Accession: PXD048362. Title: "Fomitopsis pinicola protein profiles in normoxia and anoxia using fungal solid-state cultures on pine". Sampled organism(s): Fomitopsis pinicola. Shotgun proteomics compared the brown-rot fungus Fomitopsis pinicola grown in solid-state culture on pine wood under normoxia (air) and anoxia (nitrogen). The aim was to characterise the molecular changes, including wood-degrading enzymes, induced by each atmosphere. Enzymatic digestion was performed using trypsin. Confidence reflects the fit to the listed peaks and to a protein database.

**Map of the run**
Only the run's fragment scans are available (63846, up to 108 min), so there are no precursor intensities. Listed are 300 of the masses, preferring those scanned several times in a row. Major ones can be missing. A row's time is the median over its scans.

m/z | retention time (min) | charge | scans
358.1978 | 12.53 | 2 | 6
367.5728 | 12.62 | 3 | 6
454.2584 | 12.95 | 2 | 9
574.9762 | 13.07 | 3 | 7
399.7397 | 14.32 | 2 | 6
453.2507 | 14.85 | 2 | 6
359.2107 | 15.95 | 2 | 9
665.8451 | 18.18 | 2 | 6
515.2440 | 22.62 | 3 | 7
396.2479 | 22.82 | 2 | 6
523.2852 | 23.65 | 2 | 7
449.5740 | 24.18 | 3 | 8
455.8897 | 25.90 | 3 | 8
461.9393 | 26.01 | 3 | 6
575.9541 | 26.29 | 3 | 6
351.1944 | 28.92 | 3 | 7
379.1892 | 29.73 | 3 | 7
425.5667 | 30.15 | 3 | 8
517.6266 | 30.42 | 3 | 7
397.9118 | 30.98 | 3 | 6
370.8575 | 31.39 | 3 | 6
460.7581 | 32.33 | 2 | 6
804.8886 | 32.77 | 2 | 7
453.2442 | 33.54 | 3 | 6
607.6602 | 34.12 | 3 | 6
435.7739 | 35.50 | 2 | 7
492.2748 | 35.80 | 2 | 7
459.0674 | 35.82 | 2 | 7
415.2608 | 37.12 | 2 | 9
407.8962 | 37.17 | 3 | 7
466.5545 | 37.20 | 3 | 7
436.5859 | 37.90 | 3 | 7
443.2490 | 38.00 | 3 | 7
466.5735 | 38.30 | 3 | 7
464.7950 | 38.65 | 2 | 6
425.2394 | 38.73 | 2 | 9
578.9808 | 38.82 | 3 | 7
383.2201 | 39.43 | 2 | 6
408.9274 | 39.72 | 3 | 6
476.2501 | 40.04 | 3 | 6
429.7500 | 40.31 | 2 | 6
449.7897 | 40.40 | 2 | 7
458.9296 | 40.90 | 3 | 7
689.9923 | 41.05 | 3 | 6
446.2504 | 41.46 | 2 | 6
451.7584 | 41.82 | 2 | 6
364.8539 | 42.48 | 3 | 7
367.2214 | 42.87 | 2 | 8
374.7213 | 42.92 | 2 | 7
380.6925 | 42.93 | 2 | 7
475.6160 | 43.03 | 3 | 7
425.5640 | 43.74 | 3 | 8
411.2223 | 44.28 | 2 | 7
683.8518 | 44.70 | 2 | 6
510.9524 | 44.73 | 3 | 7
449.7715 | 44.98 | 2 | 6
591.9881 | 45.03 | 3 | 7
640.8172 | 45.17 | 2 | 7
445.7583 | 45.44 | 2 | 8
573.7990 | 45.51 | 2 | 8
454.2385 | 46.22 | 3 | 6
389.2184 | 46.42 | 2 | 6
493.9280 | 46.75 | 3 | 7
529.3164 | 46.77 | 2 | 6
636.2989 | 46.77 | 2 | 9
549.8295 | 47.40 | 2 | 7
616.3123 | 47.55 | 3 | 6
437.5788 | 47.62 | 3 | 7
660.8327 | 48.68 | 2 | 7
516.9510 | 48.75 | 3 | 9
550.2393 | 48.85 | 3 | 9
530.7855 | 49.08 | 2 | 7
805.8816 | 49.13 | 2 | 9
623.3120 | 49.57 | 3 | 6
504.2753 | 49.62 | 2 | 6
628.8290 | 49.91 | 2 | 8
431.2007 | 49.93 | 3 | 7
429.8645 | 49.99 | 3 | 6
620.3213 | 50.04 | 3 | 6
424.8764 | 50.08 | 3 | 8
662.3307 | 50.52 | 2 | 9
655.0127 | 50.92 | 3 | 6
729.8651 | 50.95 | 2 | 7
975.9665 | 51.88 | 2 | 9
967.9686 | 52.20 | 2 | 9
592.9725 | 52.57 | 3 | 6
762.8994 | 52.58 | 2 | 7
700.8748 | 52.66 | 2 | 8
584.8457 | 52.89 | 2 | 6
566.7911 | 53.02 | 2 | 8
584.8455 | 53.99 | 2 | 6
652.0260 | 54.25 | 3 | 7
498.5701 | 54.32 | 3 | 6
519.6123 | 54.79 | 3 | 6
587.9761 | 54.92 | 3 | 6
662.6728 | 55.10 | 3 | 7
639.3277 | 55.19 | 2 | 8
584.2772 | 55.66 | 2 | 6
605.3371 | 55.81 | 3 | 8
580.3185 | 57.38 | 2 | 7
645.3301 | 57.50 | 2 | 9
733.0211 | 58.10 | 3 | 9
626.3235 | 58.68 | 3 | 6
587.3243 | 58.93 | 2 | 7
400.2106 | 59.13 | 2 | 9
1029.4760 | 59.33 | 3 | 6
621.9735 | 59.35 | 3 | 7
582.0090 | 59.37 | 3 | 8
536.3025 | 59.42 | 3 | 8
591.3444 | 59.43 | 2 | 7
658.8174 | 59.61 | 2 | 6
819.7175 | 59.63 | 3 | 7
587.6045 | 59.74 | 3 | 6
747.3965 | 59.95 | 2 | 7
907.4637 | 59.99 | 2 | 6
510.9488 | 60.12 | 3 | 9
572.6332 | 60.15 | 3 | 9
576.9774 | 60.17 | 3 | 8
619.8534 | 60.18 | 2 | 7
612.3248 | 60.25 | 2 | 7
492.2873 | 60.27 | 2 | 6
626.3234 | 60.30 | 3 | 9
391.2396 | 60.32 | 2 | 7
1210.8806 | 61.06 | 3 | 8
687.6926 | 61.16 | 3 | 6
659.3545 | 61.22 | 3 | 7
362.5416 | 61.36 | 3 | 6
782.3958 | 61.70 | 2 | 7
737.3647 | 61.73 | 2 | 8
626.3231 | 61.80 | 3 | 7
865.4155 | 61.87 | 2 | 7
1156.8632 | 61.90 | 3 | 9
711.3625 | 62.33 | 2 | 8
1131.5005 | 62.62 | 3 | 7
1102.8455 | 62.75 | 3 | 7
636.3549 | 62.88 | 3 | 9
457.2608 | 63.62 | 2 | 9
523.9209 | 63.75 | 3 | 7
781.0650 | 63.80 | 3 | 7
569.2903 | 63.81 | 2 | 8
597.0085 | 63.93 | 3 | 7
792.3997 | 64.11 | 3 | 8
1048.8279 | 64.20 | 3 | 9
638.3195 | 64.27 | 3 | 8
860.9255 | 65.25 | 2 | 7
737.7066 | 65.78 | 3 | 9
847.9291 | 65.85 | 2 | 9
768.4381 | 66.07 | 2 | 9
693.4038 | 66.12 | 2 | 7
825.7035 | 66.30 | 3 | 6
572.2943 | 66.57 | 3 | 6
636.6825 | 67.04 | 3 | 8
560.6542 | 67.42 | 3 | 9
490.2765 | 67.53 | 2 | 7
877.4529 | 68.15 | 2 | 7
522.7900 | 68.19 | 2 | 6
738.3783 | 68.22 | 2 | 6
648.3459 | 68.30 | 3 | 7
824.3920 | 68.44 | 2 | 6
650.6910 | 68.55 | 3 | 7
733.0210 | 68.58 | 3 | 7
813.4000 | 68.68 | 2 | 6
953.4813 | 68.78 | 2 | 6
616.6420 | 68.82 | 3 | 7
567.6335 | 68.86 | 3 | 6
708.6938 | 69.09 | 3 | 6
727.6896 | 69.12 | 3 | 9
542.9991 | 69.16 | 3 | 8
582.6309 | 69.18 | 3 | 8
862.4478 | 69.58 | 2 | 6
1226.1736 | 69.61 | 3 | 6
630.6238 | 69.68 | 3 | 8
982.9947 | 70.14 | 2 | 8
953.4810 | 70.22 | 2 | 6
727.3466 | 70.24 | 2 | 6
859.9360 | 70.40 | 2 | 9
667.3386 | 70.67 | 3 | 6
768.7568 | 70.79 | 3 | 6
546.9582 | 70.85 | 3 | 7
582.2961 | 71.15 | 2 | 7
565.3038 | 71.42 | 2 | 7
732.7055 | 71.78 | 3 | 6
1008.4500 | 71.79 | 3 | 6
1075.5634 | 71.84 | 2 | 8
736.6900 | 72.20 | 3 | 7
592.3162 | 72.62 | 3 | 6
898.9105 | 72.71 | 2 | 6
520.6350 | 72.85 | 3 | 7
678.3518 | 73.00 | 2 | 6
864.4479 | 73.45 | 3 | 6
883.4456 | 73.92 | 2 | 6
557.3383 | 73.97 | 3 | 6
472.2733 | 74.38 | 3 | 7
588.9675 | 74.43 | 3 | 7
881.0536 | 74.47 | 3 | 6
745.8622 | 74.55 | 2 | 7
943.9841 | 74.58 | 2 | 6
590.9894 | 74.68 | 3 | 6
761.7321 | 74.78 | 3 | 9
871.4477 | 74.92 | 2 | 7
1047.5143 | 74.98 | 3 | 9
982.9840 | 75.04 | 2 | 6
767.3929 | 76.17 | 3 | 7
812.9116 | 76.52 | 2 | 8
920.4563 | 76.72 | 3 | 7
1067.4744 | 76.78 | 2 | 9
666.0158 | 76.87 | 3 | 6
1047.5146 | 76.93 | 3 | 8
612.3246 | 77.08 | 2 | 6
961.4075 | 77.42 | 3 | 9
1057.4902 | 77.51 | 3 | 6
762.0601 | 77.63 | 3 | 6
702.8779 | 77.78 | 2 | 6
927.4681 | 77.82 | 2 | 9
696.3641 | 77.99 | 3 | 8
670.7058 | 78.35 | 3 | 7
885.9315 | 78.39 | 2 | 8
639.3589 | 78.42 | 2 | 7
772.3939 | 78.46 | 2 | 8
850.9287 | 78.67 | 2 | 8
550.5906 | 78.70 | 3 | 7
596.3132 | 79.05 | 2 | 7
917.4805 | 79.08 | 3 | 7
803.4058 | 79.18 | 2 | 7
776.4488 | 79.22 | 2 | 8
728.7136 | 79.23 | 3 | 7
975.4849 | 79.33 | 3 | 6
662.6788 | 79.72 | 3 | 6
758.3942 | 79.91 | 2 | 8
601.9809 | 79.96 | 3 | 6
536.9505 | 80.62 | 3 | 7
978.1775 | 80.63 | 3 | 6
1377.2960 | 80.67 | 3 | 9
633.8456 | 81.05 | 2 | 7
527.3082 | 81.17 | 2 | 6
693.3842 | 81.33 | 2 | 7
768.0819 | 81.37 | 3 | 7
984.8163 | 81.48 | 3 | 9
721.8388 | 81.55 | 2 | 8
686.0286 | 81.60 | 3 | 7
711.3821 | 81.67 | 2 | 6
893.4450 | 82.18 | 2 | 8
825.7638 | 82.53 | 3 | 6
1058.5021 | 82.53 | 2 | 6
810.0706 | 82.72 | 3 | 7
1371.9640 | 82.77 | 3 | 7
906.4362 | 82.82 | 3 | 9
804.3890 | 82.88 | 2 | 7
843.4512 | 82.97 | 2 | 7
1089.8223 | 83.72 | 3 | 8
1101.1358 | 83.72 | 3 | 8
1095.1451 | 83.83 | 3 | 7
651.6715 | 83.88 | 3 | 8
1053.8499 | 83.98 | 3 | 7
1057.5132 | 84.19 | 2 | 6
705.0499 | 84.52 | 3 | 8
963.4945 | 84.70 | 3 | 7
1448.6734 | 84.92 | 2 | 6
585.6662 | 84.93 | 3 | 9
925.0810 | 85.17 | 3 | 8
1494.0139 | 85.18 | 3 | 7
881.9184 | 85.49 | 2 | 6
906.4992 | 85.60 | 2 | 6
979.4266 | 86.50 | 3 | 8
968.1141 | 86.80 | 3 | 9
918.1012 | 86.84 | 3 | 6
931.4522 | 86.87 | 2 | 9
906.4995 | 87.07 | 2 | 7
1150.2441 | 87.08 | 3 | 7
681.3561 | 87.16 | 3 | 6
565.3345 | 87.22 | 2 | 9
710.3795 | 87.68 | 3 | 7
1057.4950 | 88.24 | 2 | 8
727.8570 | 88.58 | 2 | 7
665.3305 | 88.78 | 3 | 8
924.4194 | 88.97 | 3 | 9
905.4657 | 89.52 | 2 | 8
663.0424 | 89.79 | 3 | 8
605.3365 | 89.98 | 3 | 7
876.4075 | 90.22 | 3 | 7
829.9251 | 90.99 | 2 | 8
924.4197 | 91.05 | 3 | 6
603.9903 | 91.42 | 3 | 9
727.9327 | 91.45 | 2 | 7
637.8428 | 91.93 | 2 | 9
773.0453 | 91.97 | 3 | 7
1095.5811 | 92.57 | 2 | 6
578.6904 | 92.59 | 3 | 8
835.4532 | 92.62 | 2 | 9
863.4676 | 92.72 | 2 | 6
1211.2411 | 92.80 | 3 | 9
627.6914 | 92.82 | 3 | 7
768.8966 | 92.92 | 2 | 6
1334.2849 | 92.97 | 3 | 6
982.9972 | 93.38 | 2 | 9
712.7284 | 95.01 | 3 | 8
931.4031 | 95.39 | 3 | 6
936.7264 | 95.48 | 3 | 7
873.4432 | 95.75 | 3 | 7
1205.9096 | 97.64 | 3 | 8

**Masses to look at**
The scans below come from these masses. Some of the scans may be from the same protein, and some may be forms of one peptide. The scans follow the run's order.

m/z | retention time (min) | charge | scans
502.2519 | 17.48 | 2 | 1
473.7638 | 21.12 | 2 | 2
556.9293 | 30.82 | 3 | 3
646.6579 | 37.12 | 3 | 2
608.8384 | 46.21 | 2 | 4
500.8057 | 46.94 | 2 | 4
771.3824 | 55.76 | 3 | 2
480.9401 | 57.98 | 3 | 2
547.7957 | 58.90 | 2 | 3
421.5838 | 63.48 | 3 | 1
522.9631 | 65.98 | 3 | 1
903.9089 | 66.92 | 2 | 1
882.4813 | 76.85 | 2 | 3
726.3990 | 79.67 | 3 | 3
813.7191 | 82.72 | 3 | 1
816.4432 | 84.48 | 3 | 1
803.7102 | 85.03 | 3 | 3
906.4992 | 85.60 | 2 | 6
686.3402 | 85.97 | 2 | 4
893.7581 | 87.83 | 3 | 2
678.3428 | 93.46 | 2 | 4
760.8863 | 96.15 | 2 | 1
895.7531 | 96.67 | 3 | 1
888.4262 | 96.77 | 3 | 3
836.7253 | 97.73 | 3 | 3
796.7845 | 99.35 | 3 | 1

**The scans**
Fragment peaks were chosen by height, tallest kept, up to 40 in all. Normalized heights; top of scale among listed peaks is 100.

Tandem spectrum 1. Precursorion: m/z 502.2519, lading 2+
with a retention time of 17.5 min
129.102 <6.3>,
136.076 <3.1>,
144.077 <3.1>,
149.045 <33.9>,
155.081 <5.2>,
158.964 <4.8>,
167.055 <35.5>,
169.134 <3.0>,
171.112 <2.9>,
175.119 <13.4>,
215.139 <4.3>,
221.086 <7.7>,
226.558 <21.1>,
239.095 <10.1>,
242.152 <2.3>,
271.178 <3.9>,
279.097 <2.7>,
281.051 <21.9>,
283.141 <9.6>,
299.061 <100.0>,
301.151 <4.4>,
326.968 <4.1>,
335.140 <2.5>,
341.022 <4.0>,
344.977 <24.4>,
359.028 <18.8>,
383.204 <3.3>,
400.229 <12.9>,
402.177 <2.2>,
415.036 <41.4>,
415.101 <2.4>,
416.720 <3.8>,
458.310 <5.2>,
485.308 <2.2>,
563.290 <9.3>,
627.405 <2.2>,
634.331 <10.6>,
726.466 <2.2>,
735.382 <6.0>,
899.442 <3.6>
Assignment: NGPTAYPGAR
Confidence: 0.90
From: DNA-directed RNA polymerase subunit (FOMPIDRAFT_152872, S8F8U5, Fomitopsis schrenkii)
Peak identities: [(136.076, "Y immonium"), (144.077, "a2"), (175.119, "y1"), (383.204, "y4-NH3"), (400.229, "y4"), (416.720, "y8 2+"), (563.290, "y5"), (634.331, "y6"), (735.382, "y7")]

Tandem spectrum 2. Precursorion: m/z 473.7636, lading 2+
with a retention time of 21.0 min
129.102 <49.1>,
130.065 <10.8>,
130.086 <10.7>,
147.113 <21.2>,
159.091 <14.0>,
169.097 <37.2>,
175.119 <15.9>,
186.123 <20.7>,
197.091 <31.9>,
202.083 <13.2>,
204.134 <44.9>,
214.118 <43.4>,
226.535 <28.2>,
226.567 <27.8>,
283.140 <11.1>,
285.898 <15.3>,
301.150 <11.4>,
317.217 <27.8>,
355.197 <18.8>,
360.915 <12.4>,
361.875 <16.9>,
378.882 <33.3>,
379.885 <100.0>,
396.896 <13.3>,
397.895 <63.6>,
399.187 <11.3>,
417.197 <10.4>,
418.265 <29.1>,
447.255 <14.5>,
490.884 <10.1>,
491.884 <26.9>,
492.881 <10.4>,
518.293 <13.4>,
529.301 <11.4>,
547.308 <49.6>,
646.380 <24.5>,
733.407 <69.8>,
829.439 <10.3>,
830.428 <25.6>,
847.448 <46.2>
Assignment: VNSVETLGK
Confidence: 0.99
From: Pyruvate kinase (FOMPIDRAFT_87594, S8EID1, Fomitopsis schrenkii)
Peak identities: [(129.102, "y1-H2O"), (130.086, "y1-NH3"), (147.113, "y1"), (186.123, "a2"), (197.091, "b2-NH3"), (202.083, "int. NS"), (204.134, "y2"), (214.118, "b2"), (283.140, "b3-H2O"), (301.150, "b3"), (317.217, "y3"), (417.197, "int. SVET"), (418.265, "y4"), (529.301, "y5-H2O"), (547.308, "y5"), (646.380, "y6"), (733.407, "y7"), (829.439, "y8-H2O"), (830.428, "y8-NH3"), (847.448, "y8")]

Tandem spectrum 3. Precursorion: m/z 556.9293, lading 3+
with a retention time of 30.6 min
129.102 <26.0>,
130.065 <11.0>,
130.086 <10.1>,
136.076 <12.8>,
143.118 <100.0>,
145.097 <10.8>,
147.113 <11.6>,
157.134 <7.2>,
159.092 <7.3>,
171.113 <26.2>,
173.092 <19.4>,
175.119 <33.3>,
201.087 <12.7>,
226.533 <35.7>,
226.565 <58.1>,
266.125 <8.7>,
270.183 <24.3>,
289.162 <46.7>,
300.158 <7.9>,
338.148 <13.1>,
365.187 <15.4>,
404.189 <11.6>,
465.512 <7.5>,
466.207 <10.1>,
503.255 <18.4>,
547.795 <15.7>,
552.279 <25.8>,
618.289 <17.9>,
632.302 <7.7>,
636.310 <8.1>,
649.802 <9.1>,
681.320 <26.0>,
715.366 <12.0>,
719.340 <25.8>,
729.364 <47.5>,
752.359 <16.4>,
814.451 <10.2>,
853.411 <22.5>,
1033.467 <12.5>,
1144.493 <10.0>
Assignment: GIEAHQWQTDVDNR
Confidence: 0.99
From: Pyruvate kinase (FOMPIDRAFT_87594, S8EID1, Fomitopsis schrenkii)
Peak identities: [(143.118, "a2"), (159.092, "W immonium"), (171.113, "b2"), (173.092, "int. EA-CO"), (175.119, "y1"), (201.087, "int. EA"), (266.125, "int. HQ"), (289.162, "y2"), (300.158, "b3"), (338.148, "int. EAH"), (404.189, "y3"), (466.207, "int. EAHQ"), (503.255, "y4"), (618.289, "y5"), (636.310, "b6"), (649.802, "y10 2+"), (719.340, "y6"), (1033.467, "y8"), (1144.493, "y9-NH3")]
Probable co-eluting peptide: LADKGETVTAEYVDR (3+), giving y4 552.279, y5 681.320, b7 715.366, y6 752.359, y7 853.411

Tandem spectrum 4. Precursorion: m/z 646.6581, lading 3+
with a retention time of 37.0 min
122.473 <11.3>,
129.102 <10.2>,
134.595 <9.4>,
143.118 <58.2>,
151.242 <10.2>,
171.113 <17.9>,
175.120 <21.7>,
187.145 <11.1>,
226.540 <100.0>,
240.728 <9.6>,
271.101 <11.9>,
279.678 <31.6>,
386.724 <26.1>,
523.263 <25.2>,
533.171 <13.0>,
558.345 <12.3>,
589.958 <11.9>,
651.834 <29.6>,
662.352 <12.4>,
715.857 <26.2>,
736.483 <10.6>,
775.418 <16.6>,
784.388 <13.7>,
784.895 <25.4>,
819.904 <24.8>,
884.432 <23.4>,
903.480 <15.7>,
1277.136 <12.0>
Against scan 3, the neutral mass is about 269.19 Da heavier. Shared peaks include scan 3's b2 and y1. Shifted by that mass, divided by the ion's charge: scan 3's y2 to 558.345 (y4 here), y10 2+ to 784.388 (y12 2+ here).
Assignment: GIEAHQWQTDVDNRIR
Confidence: 0.99
From: Pyruvate kinase (FOMPIDRAFT_87594, S8EID1, Fomitopsis schrenkii)
Peak identities: [(143.118, "a2"), (171.113, "b2"), (175.120, "y1"), (279.678, "y4 2+"), (386.724, "y6 2+"), (558.345, "y4"), (589.958, "y14 3+"), (651.834, "y10 2+"), (715.857, "y11 2+"), (784.388, "y12 2+"), (784.895, "y12 2+ M+1"), (819.904, "y13 2+"), (884.432, "y14 2+")]

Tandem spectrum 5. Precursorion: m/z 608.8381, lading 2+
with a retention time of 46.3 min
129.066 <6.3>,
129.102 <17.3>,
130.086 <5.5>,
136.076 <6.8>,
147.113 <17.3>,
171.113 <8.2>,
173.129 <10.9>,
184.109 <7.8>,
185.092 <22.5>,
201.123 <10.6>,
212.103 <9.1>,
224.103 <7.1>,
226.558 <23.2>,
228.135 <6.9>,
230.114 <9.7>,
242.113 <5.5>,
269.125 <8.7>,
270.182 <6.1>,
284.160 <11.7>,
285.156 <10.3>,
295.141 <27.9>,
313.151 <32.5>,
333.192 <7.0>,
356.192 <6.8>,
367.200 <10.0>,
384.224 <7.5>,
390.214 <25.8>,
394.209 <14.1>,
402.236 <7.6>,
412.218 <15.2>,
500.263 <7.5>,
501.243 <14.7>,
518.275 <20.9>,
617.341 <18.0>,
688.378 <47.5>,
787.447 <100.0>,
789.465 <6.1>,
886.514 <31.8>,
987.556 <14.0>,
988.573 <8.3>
Assignment: AGTTVVAVQGWK
Confidence: 0.99
From: Pyruvate kinase (FOMPIDRAFT_87594, S8EID1, Fomitopsis schrenkii)
Peak identities: [(129.066, "b2"), (129.102, "y1-H2O"), (130.086, "y1-NH3"), (147.113, "y1"), (171.113, "int. VA"), (173.129, "int. TV-CO"), (201.123, "int. TV"), (212.103, "b3-H2O"), (228.135, "int. VQ"), (230.114, "b3"), (270.182, "int. VVA"), (285.156, "int. VQG"), (313.151, "b4-H2O"), (333.192, "y2"), (356.192, "int. AVQG"), (390.214, "y3"), (412.218, "b5-H2O"), (500.263, "y4-H2O"), (501.243, "y4-NH3"), (518.275, "y4"), (617.341, "y5"), (688.378, "y6"), (787.447, "y7"), (886.514, "y8"), (987.556, "y9")]

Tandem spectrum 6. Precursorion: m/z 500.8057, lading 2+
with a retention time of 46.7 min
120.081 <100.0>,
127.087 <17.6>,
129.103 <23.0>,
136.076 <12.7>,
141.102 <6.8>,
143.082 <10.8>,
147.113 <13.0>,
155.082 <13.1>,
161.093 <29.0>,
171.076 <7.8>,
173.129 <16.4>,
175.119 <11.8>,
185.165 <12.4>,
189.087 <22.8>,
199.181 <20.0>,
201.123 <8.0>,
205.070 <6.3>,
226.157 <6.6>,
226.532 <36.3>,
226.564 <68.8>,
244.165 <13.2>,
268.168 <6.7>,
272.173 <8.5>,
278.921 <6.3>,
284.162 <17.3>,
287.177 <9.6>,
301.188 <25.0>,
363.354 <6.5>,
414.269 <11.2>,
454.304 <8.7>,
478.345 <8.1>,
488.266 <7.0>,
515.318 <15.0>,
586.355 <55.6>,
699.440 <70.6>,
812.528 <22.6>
Assignment: TSIIATIGPK
Confidence: 0.99
From: Pyruvate kinase (FOMPIDRAFT_87594, S8EID1, Fomitopsis schrenkii)
Peak identities: [(127.087, "int. GP-CO"), (129.103, "y1-H2O"), (147.113, "y1"), (155.082, "int. GP"), (161.093, "a2"), (171.076, "b2-H2O"), (173.129, "int. SI-CO"), (189.087, "b2"), (201.123, "int. SI"), (226.157, "y2-H2O"), (244.165, "y2"), (268.168, "int. IGP"), (284.162, "b3-H2O"), (301.188, "y3"), (414.269, "y4"), (515.318, "y5"), (586.355, "y6"), (699.440, "y7"), (812.528, "y8")]

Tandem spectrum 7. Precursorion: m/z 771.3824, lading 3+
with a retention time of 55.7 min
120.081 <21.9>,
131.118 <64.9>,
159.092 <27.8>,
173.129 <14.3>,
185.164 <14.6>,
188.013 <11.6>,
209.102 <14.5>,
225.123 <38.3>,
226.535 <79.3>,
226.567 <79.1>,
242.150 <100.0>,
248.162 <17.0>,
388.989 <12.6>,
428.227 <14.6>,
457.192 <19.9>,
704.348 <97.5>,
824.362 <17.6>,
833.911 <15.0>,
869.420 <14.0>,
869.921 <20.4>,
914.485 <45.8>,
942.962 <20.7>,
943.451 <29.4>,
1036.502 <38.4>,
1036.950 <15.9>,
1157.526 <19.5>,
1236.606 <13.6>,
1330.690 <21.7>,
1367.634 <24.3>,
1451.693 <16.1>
Assignment: LQWFASQNTHNAPIPTEETK
Confidence: 0.90
From: Pyruvate kinase (FOMPIDRAFT_87594, S8EID1, Fomitopsis schrenkii)
Peak identities: [(120.081, "F immonium"), (159.092, "W immonium"), (225.123, "b2-NH3"), (242.150, "b2"), (248.162, "y2"), (428.227, "b3"), (457.192, "int. PTEE"), (704.348, "y6"), (833.911, "y15 2+"), (869.420, "y16 2+"), (869.921, "y16 2+ M+1"), (914.485, "y8"), (942.962, "y17 2+"), (1236.606, "y11"), (1451.693, "y13")]

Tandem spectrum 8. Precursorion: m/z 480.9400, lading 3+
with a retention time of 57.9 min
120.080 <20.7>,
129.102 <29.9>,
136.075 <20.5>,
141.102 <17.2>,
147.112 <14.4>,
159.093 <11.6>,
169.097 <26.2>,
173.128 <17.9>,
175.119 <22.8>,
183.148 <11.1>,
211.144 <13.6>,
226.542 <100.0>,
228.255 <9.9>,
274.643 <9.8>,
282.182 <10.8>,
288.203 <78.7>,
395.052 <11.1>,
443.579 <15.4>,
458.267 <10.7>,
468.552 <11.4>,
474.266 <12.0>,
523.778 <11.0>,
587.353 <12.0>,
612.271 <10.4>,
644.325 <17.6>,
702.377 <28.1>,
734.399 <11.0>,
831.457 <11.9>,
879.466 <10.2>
Assignment: LPALSEKDIADLR
Confidence: 0.99
From: Pyruvate kinase (FOMPIDRAFT_87594, S8EID1, Fomitopsis schrenkii)
Peak identities: [(175.119, "y1"), (183.148, "a2"), (211.144, "b2"), (282.182, "b3"), (288.203, "y2"), (474.266, "y4"), (523.778, "y9 2+"), (587.353, "y5"), (702.377, "y6")]

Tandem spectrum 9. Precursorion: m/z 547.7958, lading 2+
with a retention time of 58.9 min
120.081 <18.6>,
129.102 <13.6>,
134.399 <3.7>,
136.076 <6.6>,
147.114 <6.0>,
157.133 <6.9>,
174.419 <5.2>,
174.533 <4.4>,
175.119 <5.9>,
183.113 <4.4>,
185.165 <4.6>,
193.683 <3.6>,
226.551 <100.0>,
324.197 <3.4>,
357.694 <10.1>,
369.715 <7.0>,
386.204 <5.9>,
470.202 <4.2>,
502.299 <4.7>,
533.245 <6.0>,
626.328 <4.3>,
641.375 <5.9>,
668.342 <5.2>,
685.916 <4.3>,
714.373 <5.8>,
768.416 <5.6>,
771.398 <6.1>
Assignment: [-17.0265]-QVLGPDGANIK
Confidence: 0.90
From: Pyruvate kinase (FOMPIDRAFT_87594, S8EID1, Fomitopsis schrenkii)
Peak identities: [(129.102, "y1-H2O"), (147.114, "y1"), (183.113, "a2"), (324.197, "b3"), (357.694, "y7 2+"), (386.204, "y8 2+"), (502.299, "y5"), (714.373, "y7"), (771.398, "y8")]

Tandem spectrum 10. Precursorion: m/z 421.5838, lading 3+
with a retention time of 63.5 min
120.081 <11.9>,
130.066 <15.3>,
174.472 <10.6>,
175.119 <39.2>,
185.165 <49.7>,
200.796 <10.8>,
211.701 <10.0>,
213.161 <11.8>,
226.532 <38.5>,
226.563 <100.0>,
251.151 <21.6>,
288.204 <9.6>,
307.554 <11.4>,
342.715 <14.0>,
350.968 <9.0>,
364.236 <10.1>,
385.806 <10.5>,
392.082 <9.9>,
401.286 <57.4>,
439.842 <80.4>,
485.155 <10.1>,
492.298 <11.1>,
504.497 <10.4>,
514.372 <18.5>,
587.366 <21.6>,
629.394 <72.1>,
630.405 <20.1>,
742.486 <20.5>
Assignment: LHLQSPWLLR
Confidence: 0.99
From: DNA-directed RNA polymerase subunit (FOMPIDRAFT_152872, S8F8U5, Fomitopsis schrenkii)
Peak identities: [(175.119, "y1"), (251.151, "b2"), (288.204, "y2"), (342.715, "y5 2+"), (364.236, "b3"), (401.286, "y3"), (492.298, "b4"), (587.366, "y4")]

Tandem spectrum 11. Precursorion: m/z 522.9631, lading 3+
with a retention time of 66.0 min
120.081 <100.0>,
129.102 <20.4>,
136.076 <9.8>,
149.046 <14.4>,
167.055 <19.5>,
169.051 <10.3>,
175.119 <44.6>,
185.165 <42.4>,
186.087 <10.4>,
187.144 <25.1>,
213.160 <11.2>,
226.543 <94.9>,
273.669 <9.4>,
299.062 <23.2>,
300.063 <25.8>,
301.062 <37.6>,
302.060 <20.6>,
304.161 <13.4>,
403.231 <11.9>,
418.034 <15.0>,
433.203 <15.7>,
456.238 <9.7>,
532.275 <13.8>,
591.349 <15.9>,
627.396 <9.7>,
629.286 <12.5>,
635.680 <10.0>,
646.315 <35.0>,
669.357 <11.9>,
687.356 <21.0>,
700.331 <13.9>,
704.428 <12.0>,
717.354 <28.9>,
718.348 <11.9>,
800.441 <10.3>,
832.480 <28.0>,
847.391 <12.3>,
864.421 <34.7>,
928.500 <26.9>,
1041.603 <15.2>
Assignment: VIQNAIQIFHIDR
Confidence: 0.99
From: DNA-directed RNA polymerase subunit (FOMPIDRAFT_152872, S8F8U5, Fomitopsis schrenkii)
Peak identities: [(120.081, "F immonium"), (175.119, "y1"), (185.165, "a2"), (213.160, "b2"), (403.231, "y3"), (456.238, "y7-NH3 2+"), (687.356, "y5"), (800.441, "y6"), (928.500, "y7")]
Probable co-eluting peptide: TKFTLIFANVEER (3+), giving y2 304.161, y3 433.203, y4 532.275, b5 591.349, y5 646.315, y6 717.354, y7 864.421

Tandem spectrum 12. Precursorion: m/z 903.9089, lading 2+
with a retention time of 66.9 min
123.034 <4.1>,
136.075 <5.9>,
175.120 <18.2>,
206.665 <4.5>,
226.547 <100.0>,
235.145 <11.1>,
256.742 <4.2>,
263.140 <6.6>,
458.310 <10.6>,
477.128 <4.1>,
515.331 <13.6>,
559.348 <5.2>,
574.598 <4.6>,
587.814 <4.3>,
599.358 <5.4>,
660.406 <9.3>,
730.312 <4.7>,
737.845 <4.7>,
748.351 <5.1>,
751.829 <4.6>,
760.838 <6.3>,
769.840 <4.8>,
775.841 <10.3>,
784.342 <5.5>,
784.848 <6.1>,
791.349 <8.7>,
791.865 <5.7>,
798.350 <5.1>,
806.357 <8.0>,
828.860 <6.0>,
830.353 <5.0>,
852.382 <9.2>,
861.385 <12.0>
Assignment: no peptide assigned

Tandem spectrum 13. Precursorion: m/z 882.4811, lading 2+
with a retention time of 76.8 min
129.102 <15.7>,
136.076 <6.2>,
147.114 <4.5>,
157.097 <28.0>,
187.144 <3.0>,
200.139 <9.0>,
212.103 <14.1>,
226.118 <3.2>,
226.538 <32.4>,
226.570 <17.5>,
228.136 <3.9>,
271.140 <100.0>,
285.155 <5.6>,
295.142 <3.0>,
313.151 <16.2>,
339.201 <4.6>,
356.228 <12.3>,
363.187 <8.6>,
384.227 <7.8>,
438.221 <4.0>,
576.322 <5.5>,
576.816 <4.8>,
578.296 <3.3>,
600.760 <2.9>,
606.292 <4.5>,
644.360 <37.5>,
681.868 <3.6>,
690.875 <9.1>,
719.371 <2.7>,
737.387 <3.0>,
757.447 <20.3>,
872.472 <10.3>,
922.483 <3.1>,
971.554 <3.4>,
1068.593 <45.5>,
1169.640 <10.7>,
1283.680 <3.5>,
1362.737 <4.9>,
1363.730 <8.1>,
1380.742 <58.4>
Assignment: GVNLPNTPVDLPALSEK
Confidence: 0.99
From: Pyruvate kinase (FOMPIDRAFT_87594, S8EID1, Fomitopsis schrenkii)
Peak identities: [(129.102, "a2"), (147.114, "y1"), (157.097, "b2"), (200.139, "int. NL-CO"), (212.103, "int. PN"), (228.136, "int. NL"), (271.140, "b3"), (295.142, "int. PNT-H2O"), (313.151, "int. PNT"), (356.228, "a4"), (363.187, "y3"), (384.227, "b4"), (576.322, "y11-H2O 2+"), (576.816, "y11-NH3 2+"), (578.296, "b6-NH3"), (644.360, "y6"), (681.868, "y13-H2O 2+"), (690.875, "y13 2+"), (757.447, "y7"), (872.472, "y8"), (971.554, "y9"), (1068.593, "y10"), (1169.640, "y11"), (1283.680, "y12"), (1362.737, "y13-H2O"), (1363.730, "y13-NH3"), (1380.742, "y13")]

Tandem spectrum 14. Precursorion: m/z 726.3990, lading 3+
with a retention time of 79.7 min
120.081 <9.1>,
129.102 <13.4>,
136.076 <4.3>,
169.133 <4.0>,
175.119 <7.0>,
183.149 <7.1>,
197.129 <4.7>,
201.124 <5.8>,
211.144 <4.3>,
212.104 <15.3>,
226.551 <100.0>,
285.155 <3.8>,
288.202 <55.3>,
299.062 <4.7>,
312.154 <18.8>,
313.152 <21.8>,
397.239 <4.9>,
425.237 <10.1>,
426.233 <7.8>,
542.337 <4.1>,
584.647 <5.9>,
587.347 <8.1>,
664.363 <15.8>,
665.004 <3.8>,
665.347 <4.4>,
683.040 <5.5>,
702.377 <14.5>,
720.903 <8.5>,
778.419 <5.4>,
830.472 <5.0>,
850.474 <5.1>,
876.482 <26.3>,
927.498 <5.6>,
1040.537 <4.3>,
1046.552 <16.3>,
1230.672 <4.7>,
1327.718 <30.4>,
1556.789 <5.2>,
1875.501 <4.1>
Compared with scan 8, the neutral mass is about 736.38 Da heavier. The peaks in common include that scan's b2, y1, y2, y5 and y6.
Assignment: LPNTPVDLPALSEKDIADLR
Confidence: 0.99
From: Pyruvate kinase (FOMPIDRAFT_87594, S8EID1, Fomitopsis schrenkii)
Peak identities: [(169.133, "int. PV-CO"), (175.119, "y1"), (183.149, "a2"), (197.129, "int. PV"), (201.124, "int. LS"), (211.144, "b2"), (212.104, "int. PN"), (288.202, "y2"), (312.154, "int. PVD"), (313.152, "int. PNT"), (425.237, "int. PVDL"), (426.233, "b4"), (587.347, "y5"), (664.363, "y12 2+"), (702.377, "y6"), (720.903, "y13 2+"), (778.419, "y14 2+"), (830.472, "y7"), (850.474, "b8"), (876.482, "y16 2+"), (1046.552, "y9"), (1230.672, "y11"), (1327.718, "y12")]

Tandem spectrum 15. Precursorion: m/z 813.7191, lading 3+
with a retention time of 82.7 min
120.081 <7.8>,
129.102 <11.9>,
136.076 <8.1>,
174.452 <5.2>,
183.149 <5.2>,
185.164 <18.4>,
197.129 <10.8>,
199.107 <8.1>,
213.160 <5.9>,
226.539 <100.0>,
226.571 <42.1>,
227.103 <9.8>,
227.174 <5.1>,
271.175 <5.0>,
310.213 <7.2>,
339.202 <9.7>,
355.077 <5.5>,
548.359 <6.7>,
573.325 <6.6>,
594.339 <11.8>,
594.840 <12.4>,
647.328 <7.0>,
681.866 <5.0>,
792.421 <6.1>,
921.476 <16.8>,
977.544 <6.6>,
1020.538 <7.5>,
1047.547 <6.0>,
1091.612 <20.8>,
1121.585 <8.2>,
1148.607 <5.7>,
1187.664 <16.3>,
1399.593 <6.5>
Assignment: VLGGADKDEDGMETVEEDIFLR isolated at M+1
Confidence: 0.90
From: DNA-directed RNA polymerase subunit (FOMPIDRAFT_152872, S8F8U5, Fomitopsis schrenkii)
Peak identities: [(120.081, "F immonium"), (185.164, "a2"), (213.160, "b2"), (271.175, "y2-NH3"), (548.359, "y4"), (792.421, "y6"), (921.476, "y7"), (1020.538, "y8"), (1121.585, "y9")]

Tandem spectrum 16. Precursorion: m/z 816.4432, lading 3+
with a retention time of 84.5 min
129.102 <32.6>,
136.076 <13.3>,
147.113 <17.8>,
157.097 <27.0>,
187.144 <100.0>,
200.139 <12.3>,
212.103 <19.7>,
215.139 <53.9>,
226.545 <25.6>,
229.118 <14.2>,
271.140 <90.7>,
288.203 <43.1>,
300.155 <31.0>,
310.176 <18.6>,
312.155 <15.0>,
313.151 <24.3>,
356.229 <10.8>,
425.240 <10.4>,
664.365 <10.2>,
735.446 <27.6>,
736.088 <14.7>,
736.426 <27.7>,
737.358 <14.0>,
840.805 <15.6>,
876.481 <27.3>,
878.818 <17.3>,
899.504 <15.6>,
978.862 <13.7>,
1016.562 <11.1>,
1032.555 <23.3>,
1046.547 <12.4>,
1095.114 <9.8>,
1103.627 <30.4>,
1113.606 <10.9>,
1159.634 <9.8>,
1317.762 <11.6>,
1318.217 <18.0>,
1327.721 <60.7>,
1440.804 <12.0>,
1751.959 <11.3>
Against scan 14, this peptide measures about 270.13 Da heavier. Recurring here: scan 14's y2, y9, y12, y12 2+ and y16 2+.
Assignment: GVNLPNTPVDLPALSEKDIADLR
Confidence: 0.90
From: Pyruvate kinase (FOMPIDRAFT_87594, S8EID1, Fomitopsis schrenkii)
Peak identities: [(129.102, "a2"), (157.097, "b2"), (271.140, "b3"), (288.203, "y2"), (300.155, "int. DIA"), (312.155, "int. PVD"), (313.151, "int. PNT"), (425.240, "int. PVDL"), (664.365, "y12 2+"), (876.481, "y16 2+"), (1032.555, "y19 2+"), (1046.547, "y9"), (1159.634, "y10"), (1327.721, "y12"), (1440.804, "y13"), (1751.959, "y16")]

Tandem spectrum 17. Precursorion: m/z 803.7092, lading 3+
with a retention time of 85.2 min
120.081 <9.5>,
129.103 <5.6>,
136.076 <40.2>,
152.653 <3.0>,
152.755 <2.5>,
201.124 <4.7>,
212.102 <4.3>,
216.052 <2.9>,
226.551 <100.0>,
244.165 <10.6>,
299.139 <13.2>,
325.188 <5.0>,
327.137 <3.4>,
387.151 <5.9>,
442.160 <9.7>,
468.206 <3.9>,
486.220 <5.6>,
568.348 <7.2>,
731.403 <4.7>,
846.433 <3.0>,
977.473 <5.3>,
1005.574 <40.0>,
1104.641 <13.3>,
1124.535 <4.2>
Assignment: YYDIC[+57.0215]DDKVLFMDYPNLPK
Confidence: 0.90
From: Pyruvate kinase (FOMPIDRAFT_87594, S8EID1, Fomitopsis schrenkii)
Peak identities: [(120.081, "F immonium"), (129.103, "y1-H2O"), (136.076, "Y immonium"), (244.165, "y2"), (299.139, "a2"), (325.188, "int. PNL"), (327.137, "b2"), (442.160, "b3"), (568.348, "y5"), (731.403, "y6"), (846.433, "y7"), (977.473, "y8"), (1124.535, "y9")]

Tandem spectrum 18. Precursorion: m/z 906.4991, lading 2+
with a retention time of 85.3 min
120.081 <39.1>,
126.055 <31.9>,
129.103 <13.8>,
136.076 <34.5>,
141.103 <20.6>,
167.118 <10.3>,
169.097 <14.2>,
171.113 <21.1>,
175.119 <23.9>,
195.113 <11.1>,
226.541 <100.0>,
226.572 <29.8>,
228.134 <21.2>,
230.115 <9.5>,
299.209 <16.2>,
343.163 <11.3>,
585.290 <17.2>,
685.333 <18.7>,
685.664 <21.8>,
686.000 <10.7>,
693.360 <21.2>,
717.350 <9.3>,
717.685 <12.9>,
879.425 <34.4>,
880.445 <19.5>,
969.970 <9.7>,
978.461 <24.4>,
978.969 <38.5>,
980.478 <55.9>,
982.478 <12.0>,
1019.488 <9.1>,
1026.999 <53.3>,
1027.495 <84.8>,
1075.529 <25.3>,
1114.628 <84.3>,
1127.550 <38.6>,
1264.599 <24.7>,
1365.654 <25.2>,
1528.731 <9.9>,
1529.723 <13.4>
Assignment: GDLGIEIPPSQVFLAQK
Confidence: 0.60
From: Pyruvate kinase (FOMPIDRAFT_87594, S8EID1, Fomitopsis schrenkii), if the peptide is right
Peak identities: [(120.081, "F immonium"), (129.103, "y1-H2O"), (343.163, "b4"), (585.290, "b6"), (1114.628, "y10")]

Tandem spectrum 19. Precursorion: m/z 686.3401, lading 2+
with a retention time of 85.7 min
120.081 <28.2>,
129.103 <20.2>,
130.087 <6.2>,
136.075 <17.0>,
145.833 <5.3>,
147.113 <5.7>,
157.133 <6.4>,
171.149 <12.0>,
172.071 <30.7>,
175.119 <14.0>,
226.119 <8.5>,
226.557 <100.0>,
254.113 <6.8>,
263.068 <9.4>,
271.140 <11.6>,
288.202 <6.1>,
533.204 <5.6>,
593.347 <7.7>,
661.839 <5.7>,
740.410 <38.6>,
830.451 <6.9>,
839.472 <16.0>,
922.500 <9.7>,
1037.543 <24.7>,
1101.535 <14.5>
Assignment: NGVDM[+15.9949]VFASFIR
Confidence: 0.99
From: Pyruvate kinase (FOMPIDRAFT_87594, S8EID1, Fomitopsis schrenkii)
Peak identities: [(120.081, "F immonium"), (172.071, "b2"), (175.119, "y1"), (254.113, "b3-NH3"), (263.068, "int. DM[+15.9949]"), (271.140, "b3"), (288.202, "y2"), (533.204, "b5"), (593.347, "y5"), (740.410, "y6"), (839.472, "y7"), (1037.543, "y9-CH4SO"), (1101.535, "y9")]

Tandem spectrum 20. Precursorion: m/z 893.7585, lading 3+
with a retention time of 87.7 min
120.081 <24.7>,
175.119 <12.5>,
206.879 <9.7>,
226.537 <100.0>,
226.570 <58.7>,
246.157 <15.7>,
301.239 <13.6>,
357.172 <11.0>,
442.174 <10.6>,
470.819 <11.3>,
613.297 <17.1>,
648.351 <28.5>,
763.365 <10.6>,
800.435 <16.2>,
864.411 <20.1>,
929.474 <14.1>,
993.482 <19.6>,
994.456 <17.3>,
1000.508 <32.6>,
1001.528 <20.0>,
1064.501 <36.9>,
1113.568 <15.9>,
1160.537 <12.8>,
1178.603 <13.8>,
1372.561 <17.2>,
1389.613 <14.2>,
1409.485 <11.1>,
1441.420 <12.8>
Assignment: IENQQGVDNFDEILAETDGVM[+15.9949]VAR
Confidence: 0.90
From: Pyruvate kinase (FOMPIDRAFT_87594, S8EID1, Fomitopsis schrenkii)
Peak identities: [(120.081, "F immonium"), (175.119, "y1"), (246.157, "y2"), (357.172, "b3"), (613.297, "b5"), (648.351, "y6"), (763.365, "y7"), (864.411, "y8"), (929.474, "y9-CH4SO"), (993.482, "y9"), (1000.508, "y10-CH4SO"), (1064.501, "y10"), (1372.561, "b12-NH3"), (1389.613, "b12")]

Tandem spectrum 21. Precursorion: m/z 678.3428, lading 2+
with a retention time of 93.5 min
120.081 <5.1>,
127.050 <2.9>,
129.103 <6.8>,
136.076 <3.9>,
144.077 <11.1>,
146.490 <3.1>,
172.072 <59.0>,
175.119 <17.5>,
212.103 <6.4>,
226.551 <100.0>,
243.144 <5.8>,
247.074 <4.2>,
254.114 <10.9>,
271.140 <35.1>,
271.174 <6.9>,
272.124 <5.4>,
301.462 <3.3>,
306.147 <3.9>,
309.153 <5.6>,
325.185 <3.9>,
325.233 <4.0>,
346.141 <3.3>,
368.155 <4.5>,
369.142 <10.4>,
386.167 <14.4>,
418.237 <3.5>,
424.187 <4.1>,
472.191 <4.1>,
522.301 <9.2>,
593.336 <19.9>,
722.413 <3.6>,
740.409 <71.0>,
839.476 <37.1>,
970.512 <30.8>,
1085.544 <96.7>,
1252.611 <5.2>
Against scan 19, the neutral mass is about 15.99 Da lighter. Shared peaks include that scan's b2, b3, y1, y5, y6 and y7. Moved by the same mass: that scan's y9 to 1085.544.
Assignment: NGVDMVFASFIR
Confidence: 0.99
From: Pyruvate kinase (FOMPIDRAFT_87594, S8EID1, Fomitopsis schrenkii)
Peak identities: [(120.081, "F immonium"), (144.077, "a2"), (172.072, "b2"), (175.119, "y1"), (243.144, "a3"), (247.074, "int. DM"), (254.114, "b3-NH3"), (271.140, "b3"), (271.174, "y2-NH3"), (272.124, "int. GVD"), (346.141, "int. VDM"), (368.155, "b4-H2O"), (369.142, "b4-NH3"), (386.167, "b4"), (522.301, "y4"), (593.336, "y5"), (740.409, "y6"), (839.476, "y7"), (970.512, "y8"), (1085.544, "y9")]

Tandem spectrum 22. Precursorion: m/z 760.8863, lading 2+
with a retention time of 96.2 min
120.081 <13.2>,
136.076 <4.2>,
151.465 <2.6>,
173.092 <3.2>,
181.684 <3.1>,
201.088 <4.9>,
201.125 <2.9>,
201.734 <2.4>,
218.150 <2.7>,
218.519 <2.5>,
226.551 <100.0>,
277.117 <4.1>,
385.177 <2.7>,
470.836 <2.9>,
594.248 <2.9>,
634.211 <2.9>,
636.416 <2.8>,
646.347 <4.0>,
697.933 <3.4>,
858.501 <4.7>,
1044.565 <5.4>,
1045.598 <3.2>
Assignment: EAFEWVLGEIEAK
Confidence: 0.90
From: DNA-directed RNA polymerase subunit (FOMPIDRAFT_152872, S8F8U5, Fomitopsis schrenkii)
Peak identities: [(120.081, "F immonium"), (173.092, "a2"), (201.088, "b2"), (201.125, "y2-NH3"), (218.150, "y2"), (646.347, "y6"), (858.501, "y8"), (1044.565, "y9")]

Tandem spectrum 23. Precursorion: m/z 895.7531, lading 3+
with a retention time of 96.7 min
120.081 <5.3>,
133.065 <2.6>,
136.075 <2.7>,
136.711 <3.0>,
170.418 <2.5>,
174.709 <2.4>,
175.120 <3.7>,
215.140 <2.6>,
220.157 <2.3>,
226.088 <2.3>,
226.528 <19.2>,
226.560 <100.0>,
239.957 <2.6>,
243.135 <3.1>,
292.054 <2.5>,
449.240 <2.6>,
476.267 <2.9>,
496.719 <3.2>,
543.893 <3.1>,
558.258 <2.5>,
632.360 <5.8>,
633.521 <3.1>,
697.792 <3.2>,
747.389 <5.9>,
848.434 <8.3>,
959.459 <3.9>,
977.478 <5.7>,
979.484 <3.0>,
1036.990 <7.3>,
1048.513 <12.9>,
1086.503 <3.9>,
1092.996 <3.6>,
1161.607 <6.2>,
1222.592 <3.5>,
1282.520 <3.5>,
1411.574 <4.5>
Assignment: IENQQGVDNFDEILAETDGVMVAR with a sodium ion in place of a proton (+21.982 Da); the site is not settled
Confidence: 0.90
From: Pyruvate kinase (FOMPIDRAFT_87594, S8EID1, Fomitopsis schrenkii)
Peak identities: [(120.081, "F immonium"), (175.120, "y1"), (215.140, "a2"), (243.135, "b2"), (476.267, "y4"), (632.360, "y6"), (747.389, "y7"), (848.434, "y8"), (959.459, "y9-H2O"), (977.478, "y9"), (1036.990, "y19 2+"), (1048.513, "y10"), (1161.607, "y11"), (1282.520, "b11"), (1411.574, "b12")]

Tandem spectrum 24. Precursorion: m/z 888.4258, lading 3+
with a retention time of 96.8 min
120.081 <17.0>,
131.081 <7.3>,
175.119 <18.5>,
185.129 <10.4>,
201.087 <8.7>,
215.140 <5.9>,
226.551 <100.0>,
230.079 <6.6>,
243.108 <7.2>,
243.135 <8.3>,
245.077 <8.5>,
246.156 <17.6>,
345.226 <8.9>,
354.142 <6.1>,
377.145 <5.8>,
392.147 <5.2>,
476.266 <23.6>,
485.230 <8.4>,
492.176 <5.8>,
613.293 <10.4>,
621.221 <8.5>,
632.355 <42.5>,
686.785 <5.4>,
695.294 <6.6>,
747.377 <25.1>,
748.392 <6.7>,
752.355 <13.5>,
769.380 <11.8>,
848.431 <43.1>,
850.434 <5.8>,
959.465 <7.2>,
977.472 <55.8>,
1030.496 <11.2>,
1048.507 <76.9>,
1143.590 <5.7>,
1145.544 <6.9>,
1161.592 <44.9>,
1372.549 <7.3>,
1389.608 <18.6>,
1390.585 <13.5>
Compared with scan 20, the neutral mass is about 16.00 Da lighter. Shared peaks include scan 20's b5, b12, y1 and y2. Shifted by that mass: that scan's y6 to 632.355, y7 to 747.377, y8 to 848.431, y9 to 977.472, y10 to 1048.507.
Assignment: IENQQGVDNFDEILAETDGVMVAR
Confidence: 0.99
From: Pyruvate kinase (FOMPIDRAFT_87594, S8EID1, Fomitopsis schrenkii)
Peak identities: [(120.081, "F immonium"), (175.119, "y1"), (185.129, "int. LA"), (201.087, "int. AE"), (215.140, "a2"), (230.079, "int. DN"), (243.108, "int. NQ"), (243.135, "b2"), (245.077, "int. DE"), (246.156, "y2"), (345.226, "y3"), (377.145, "int. DNF"), (392.147, "int. FDE"), (476.266, "y4"), (485.230, "b4"), (492.176, "int. DNFD"), (613.293, "b5"), (632.355, "y6"), (747.377, "y7"), (752.355, "b7-NH3"), (769.380, "b7"), (848.431, "y8"), (959.465, "y9-H2O"), (977.472, "y9"), (1030.496, "y10-H2O"), (1048.507, "y10"), (1143.590, "y11-H2O"), (1161.592, "y11"), (1372.549, "b12-NH3"), (1389.608, "b12")]

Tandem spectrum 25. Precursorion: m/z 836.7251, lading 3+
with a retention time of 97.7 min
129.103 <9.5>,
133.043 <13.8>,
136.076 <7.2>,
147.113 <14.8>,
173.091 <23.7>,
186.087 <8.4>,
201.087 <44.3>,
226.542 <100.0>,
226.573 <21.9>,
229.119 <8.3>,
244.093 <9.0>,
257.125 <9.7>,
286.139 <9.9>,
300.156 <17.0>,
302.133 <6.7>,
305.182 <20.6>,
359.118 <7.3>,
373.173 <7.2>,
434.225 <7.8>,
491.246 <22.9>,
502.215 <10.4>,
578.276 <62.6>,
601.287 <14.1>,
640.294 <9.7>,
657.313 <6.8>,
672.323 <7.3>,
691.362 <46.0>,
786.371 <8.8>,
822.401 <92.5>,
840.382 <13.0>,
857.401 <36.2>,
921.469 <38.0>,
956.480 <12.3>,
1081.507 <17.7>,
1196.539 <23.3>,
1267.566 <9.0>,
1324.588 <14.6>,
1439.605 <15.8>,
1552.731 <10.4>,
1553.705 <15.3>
Assignment: AEVSDVANAVLDGADC[+57.0215]VMLSGESAK
Confidence: 0.99
From: Pyruvate kinase (FOMPIDRAFT_87594, S8EID1, Fomitopsis schrenkii)
Peak identities: [(129.103, "y1-H2O"), (133.043, "C(cam) immonium"), (147.113, "y1"), (173.091, "a2"), (186.087, "int. AN"), (201.087, "b2"), (229.119, "int. EV"), (244.093, "int. DGA"), (257.125, "int. ANA"), (286.139, "int. DVA"), (300.156, "b3"), (302.133, "int. VSD"), (305.182, "y3"), (359.118, "int. DGAD"), (373.173, "int. SDVA"), (434.225, "y4"), (491.246, "y5"), (502.215, "b5"), (578.276, "y6"), (601.287, "b6"), (672.323, "b7"), (691.362, "y7"), (786.371, "b8"), (822.401, "y8"), (840.382, "b9-NH3"), (857.401, "b9"), (921.469, "y9"), (956.480, "b10"), (1081.507, "y10"), (1196.539, "y11"), (1267.566, "y12"), (1324.588, "y13"), (1439.605, "y14")]

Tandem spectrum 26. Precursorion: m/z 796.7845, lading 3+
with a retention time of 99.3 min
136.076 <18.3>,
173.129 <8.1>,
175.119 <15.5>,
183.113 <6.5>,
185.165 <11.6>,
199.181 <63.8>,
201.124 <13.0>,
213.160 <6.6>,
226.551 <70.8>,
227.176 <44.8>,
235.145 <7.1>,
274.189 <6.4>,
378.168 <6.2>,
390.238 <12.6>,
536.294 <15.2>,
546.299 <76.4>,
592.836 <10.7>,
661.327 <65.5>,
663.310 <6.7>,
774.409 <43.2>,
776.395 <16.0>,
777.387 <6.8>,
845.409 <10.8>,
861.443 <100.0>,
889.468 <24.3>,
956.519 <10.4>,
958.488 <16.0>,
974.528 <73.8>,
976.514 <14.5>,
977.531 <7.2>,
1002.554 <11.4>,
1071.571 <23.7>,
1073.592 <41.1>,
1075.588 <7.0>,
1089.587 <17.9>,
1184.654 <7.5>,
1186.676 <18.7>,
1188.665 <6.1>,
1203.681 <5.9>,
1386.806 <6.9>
Assignment: LIYVDDGILSLLVLSIDGTNVR
Confidence: 0.99
From: Pyruvate kinase (FOMPIDRAFT_87594, S8EID1, Fomitopsis schrenkii)
Peak identities: [(136.076, "Y immonium"), (173.129, "int. LS-CO"), (175.119, "y1"), (183.113, "int. LS-H2O"), (185.165, "int. LV-CO"), (199.181, "a2"), (201.124, "int. LS"), (213.160, "int. LV"), (227.176, "b2"), (274.189, "y2"), (378.168, "int. YVD"), (390.238, "b3"), (546.299, "y5"), (661.327, "y6"), (774.409, "y7"), (776.395, "b7"), (861.443, "y8"), (889.468, "b8"), (956.519, "y9-H2O"), (974.528, "y9"), (1002.554, "b9"), (1071.571, "b10-H2O"), (1073.592, "y10"), (1089.587, "b10"), (1184.654, "b11-H2O"), (1186.676, "y11"), (1386.806, "y13")]

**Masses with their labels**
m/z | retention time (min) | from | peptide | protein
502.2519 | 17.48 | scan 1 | NGPTAYPGAR | DNA-directed RNA polymerase subunit (S8F8U5)
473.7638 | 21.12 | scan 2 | VNSVETLGK | Pyruvate kinase (S8EID1)
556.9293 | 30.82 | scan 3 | GIEAHQWQTDVDNR | Pyruvate kinase (S8EID1)
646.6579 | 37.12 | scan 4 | GIEAHQWQTDVDNRIR | Pyruvate kinase (S8EID1)
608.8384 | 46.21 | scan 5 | AGTTVVAVQGWK | Pyruvate kinase (S8EID1)
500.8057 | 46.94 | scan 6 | TSIIATIGPK | Pyruvate kinase (S8EID1)
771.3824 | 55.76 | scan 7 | LQWFASQNTHNAPIPTEETK | Pyruvate kinase (S8EID1)
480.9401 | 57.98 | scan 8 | LPALSEKDIADLR | Pyruvate kinase (S8EID1)
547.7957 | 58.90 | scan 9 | [-17.0265]-QVLGPDGANIK | Pyruvate kinase (S8EID1)
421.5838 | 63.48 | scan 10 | LHLQSPWLLR | DNA-directed RNA polymerase subunit (S8F8U5)
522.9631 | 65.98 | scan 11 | VIQNAIQIFHIDR | DNA-directed RNA polymerase subunit (S8F8U5)
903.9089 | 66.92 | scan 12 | unknown | -
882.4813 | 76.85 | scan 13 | GVNLPNTPVDLPALSEK | Pyruvate kinase (S8EID1)
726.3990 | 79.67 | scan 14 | LPNTPVDLPALSEKDIADLR | Pyruvate kinase (S8EID1)
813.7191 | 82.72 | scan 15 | VLGGADKDEDGMETVEEDIFLR isolated at M+1 | DNA-directed RNA polymerase subunit (S8F8U5)
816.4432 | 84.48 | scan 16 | GVNLPNTPVDLPALSEKDIADLR | Pyruvate kinase (S8EID1)
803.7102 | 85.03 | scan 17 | YYDIC[+57.0215]DDKVLFMDYPNLPK | Pyruvate kinase (S8EID1)
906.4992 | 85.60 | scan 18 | GDLGIEIPPSQVFLAQK (uncertain) | Pyruvate kinase (S8EID1), if the peptide is right
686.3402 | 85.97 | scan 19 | NGVDM[+15.9949]VFASFIR | Pyruvate kinase (S8EID1)
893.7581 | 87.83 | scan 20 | IENQQGVDNFDEILAETDGVM[+15.9949]VAR | Pyruvate kinase (S8EID1)
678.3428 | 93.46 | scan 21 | NGVDMVFASFIR | Pyruvate kinase (S8EID1)
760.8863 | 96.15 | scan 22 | EAFEWVLGEIEAK | DNA-directed RNA polymerase subunit (S8F8U5)
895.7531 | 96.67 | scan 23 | IENQQGVDNFDEILAETDGVMVAR + a sodium ion in place of a proton (+21.982 Da) (site open) | Pyruvate kinase (S8EID1)
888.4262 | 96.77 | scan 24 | IENQQGVDNFDEILAETDGVMVAR | Pyruvate kinase (S8EID1)
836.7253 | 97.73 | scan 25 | AEVSDVANAVLDGADC[+57.0215]VMLSGESAK | Pyruvate kinase (S8EID1)
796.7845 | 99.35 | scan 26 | LIYVDDGILSLLVLSIDGTNVR | Pyruvate kinase (S8EID1)

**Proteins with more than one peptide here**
- Scans 1, 10, 11, 15 and 22: 5 peptides of DNA-directed RNA polymerase subunit (FOMPIDRAFT_152872, S8F8U5, Fomitopsis schrenkii). These scans cover residues 404-413, 974-986, 1051-1063, 1196-1205 and 1253-1274 of its 1734 residues.
- Scans 2, 3, 4, 5, 6, 7, 8, 9, 13, 14, 16, 17, 19, 20, 21, 23, 24, 25 and 26: 16 peptides of Pyruvate kinase (FOMPIDRAFT_87594, S8EID1, Fomitopsis schrenkii). These scans cover residues 13-32, 45-63, 142-160, 167-188, 202-224, 229-240, 250-260, 265-288, 337-361, 473-488 and 502-513 of its 541 residues. Scan 18 may belong here too.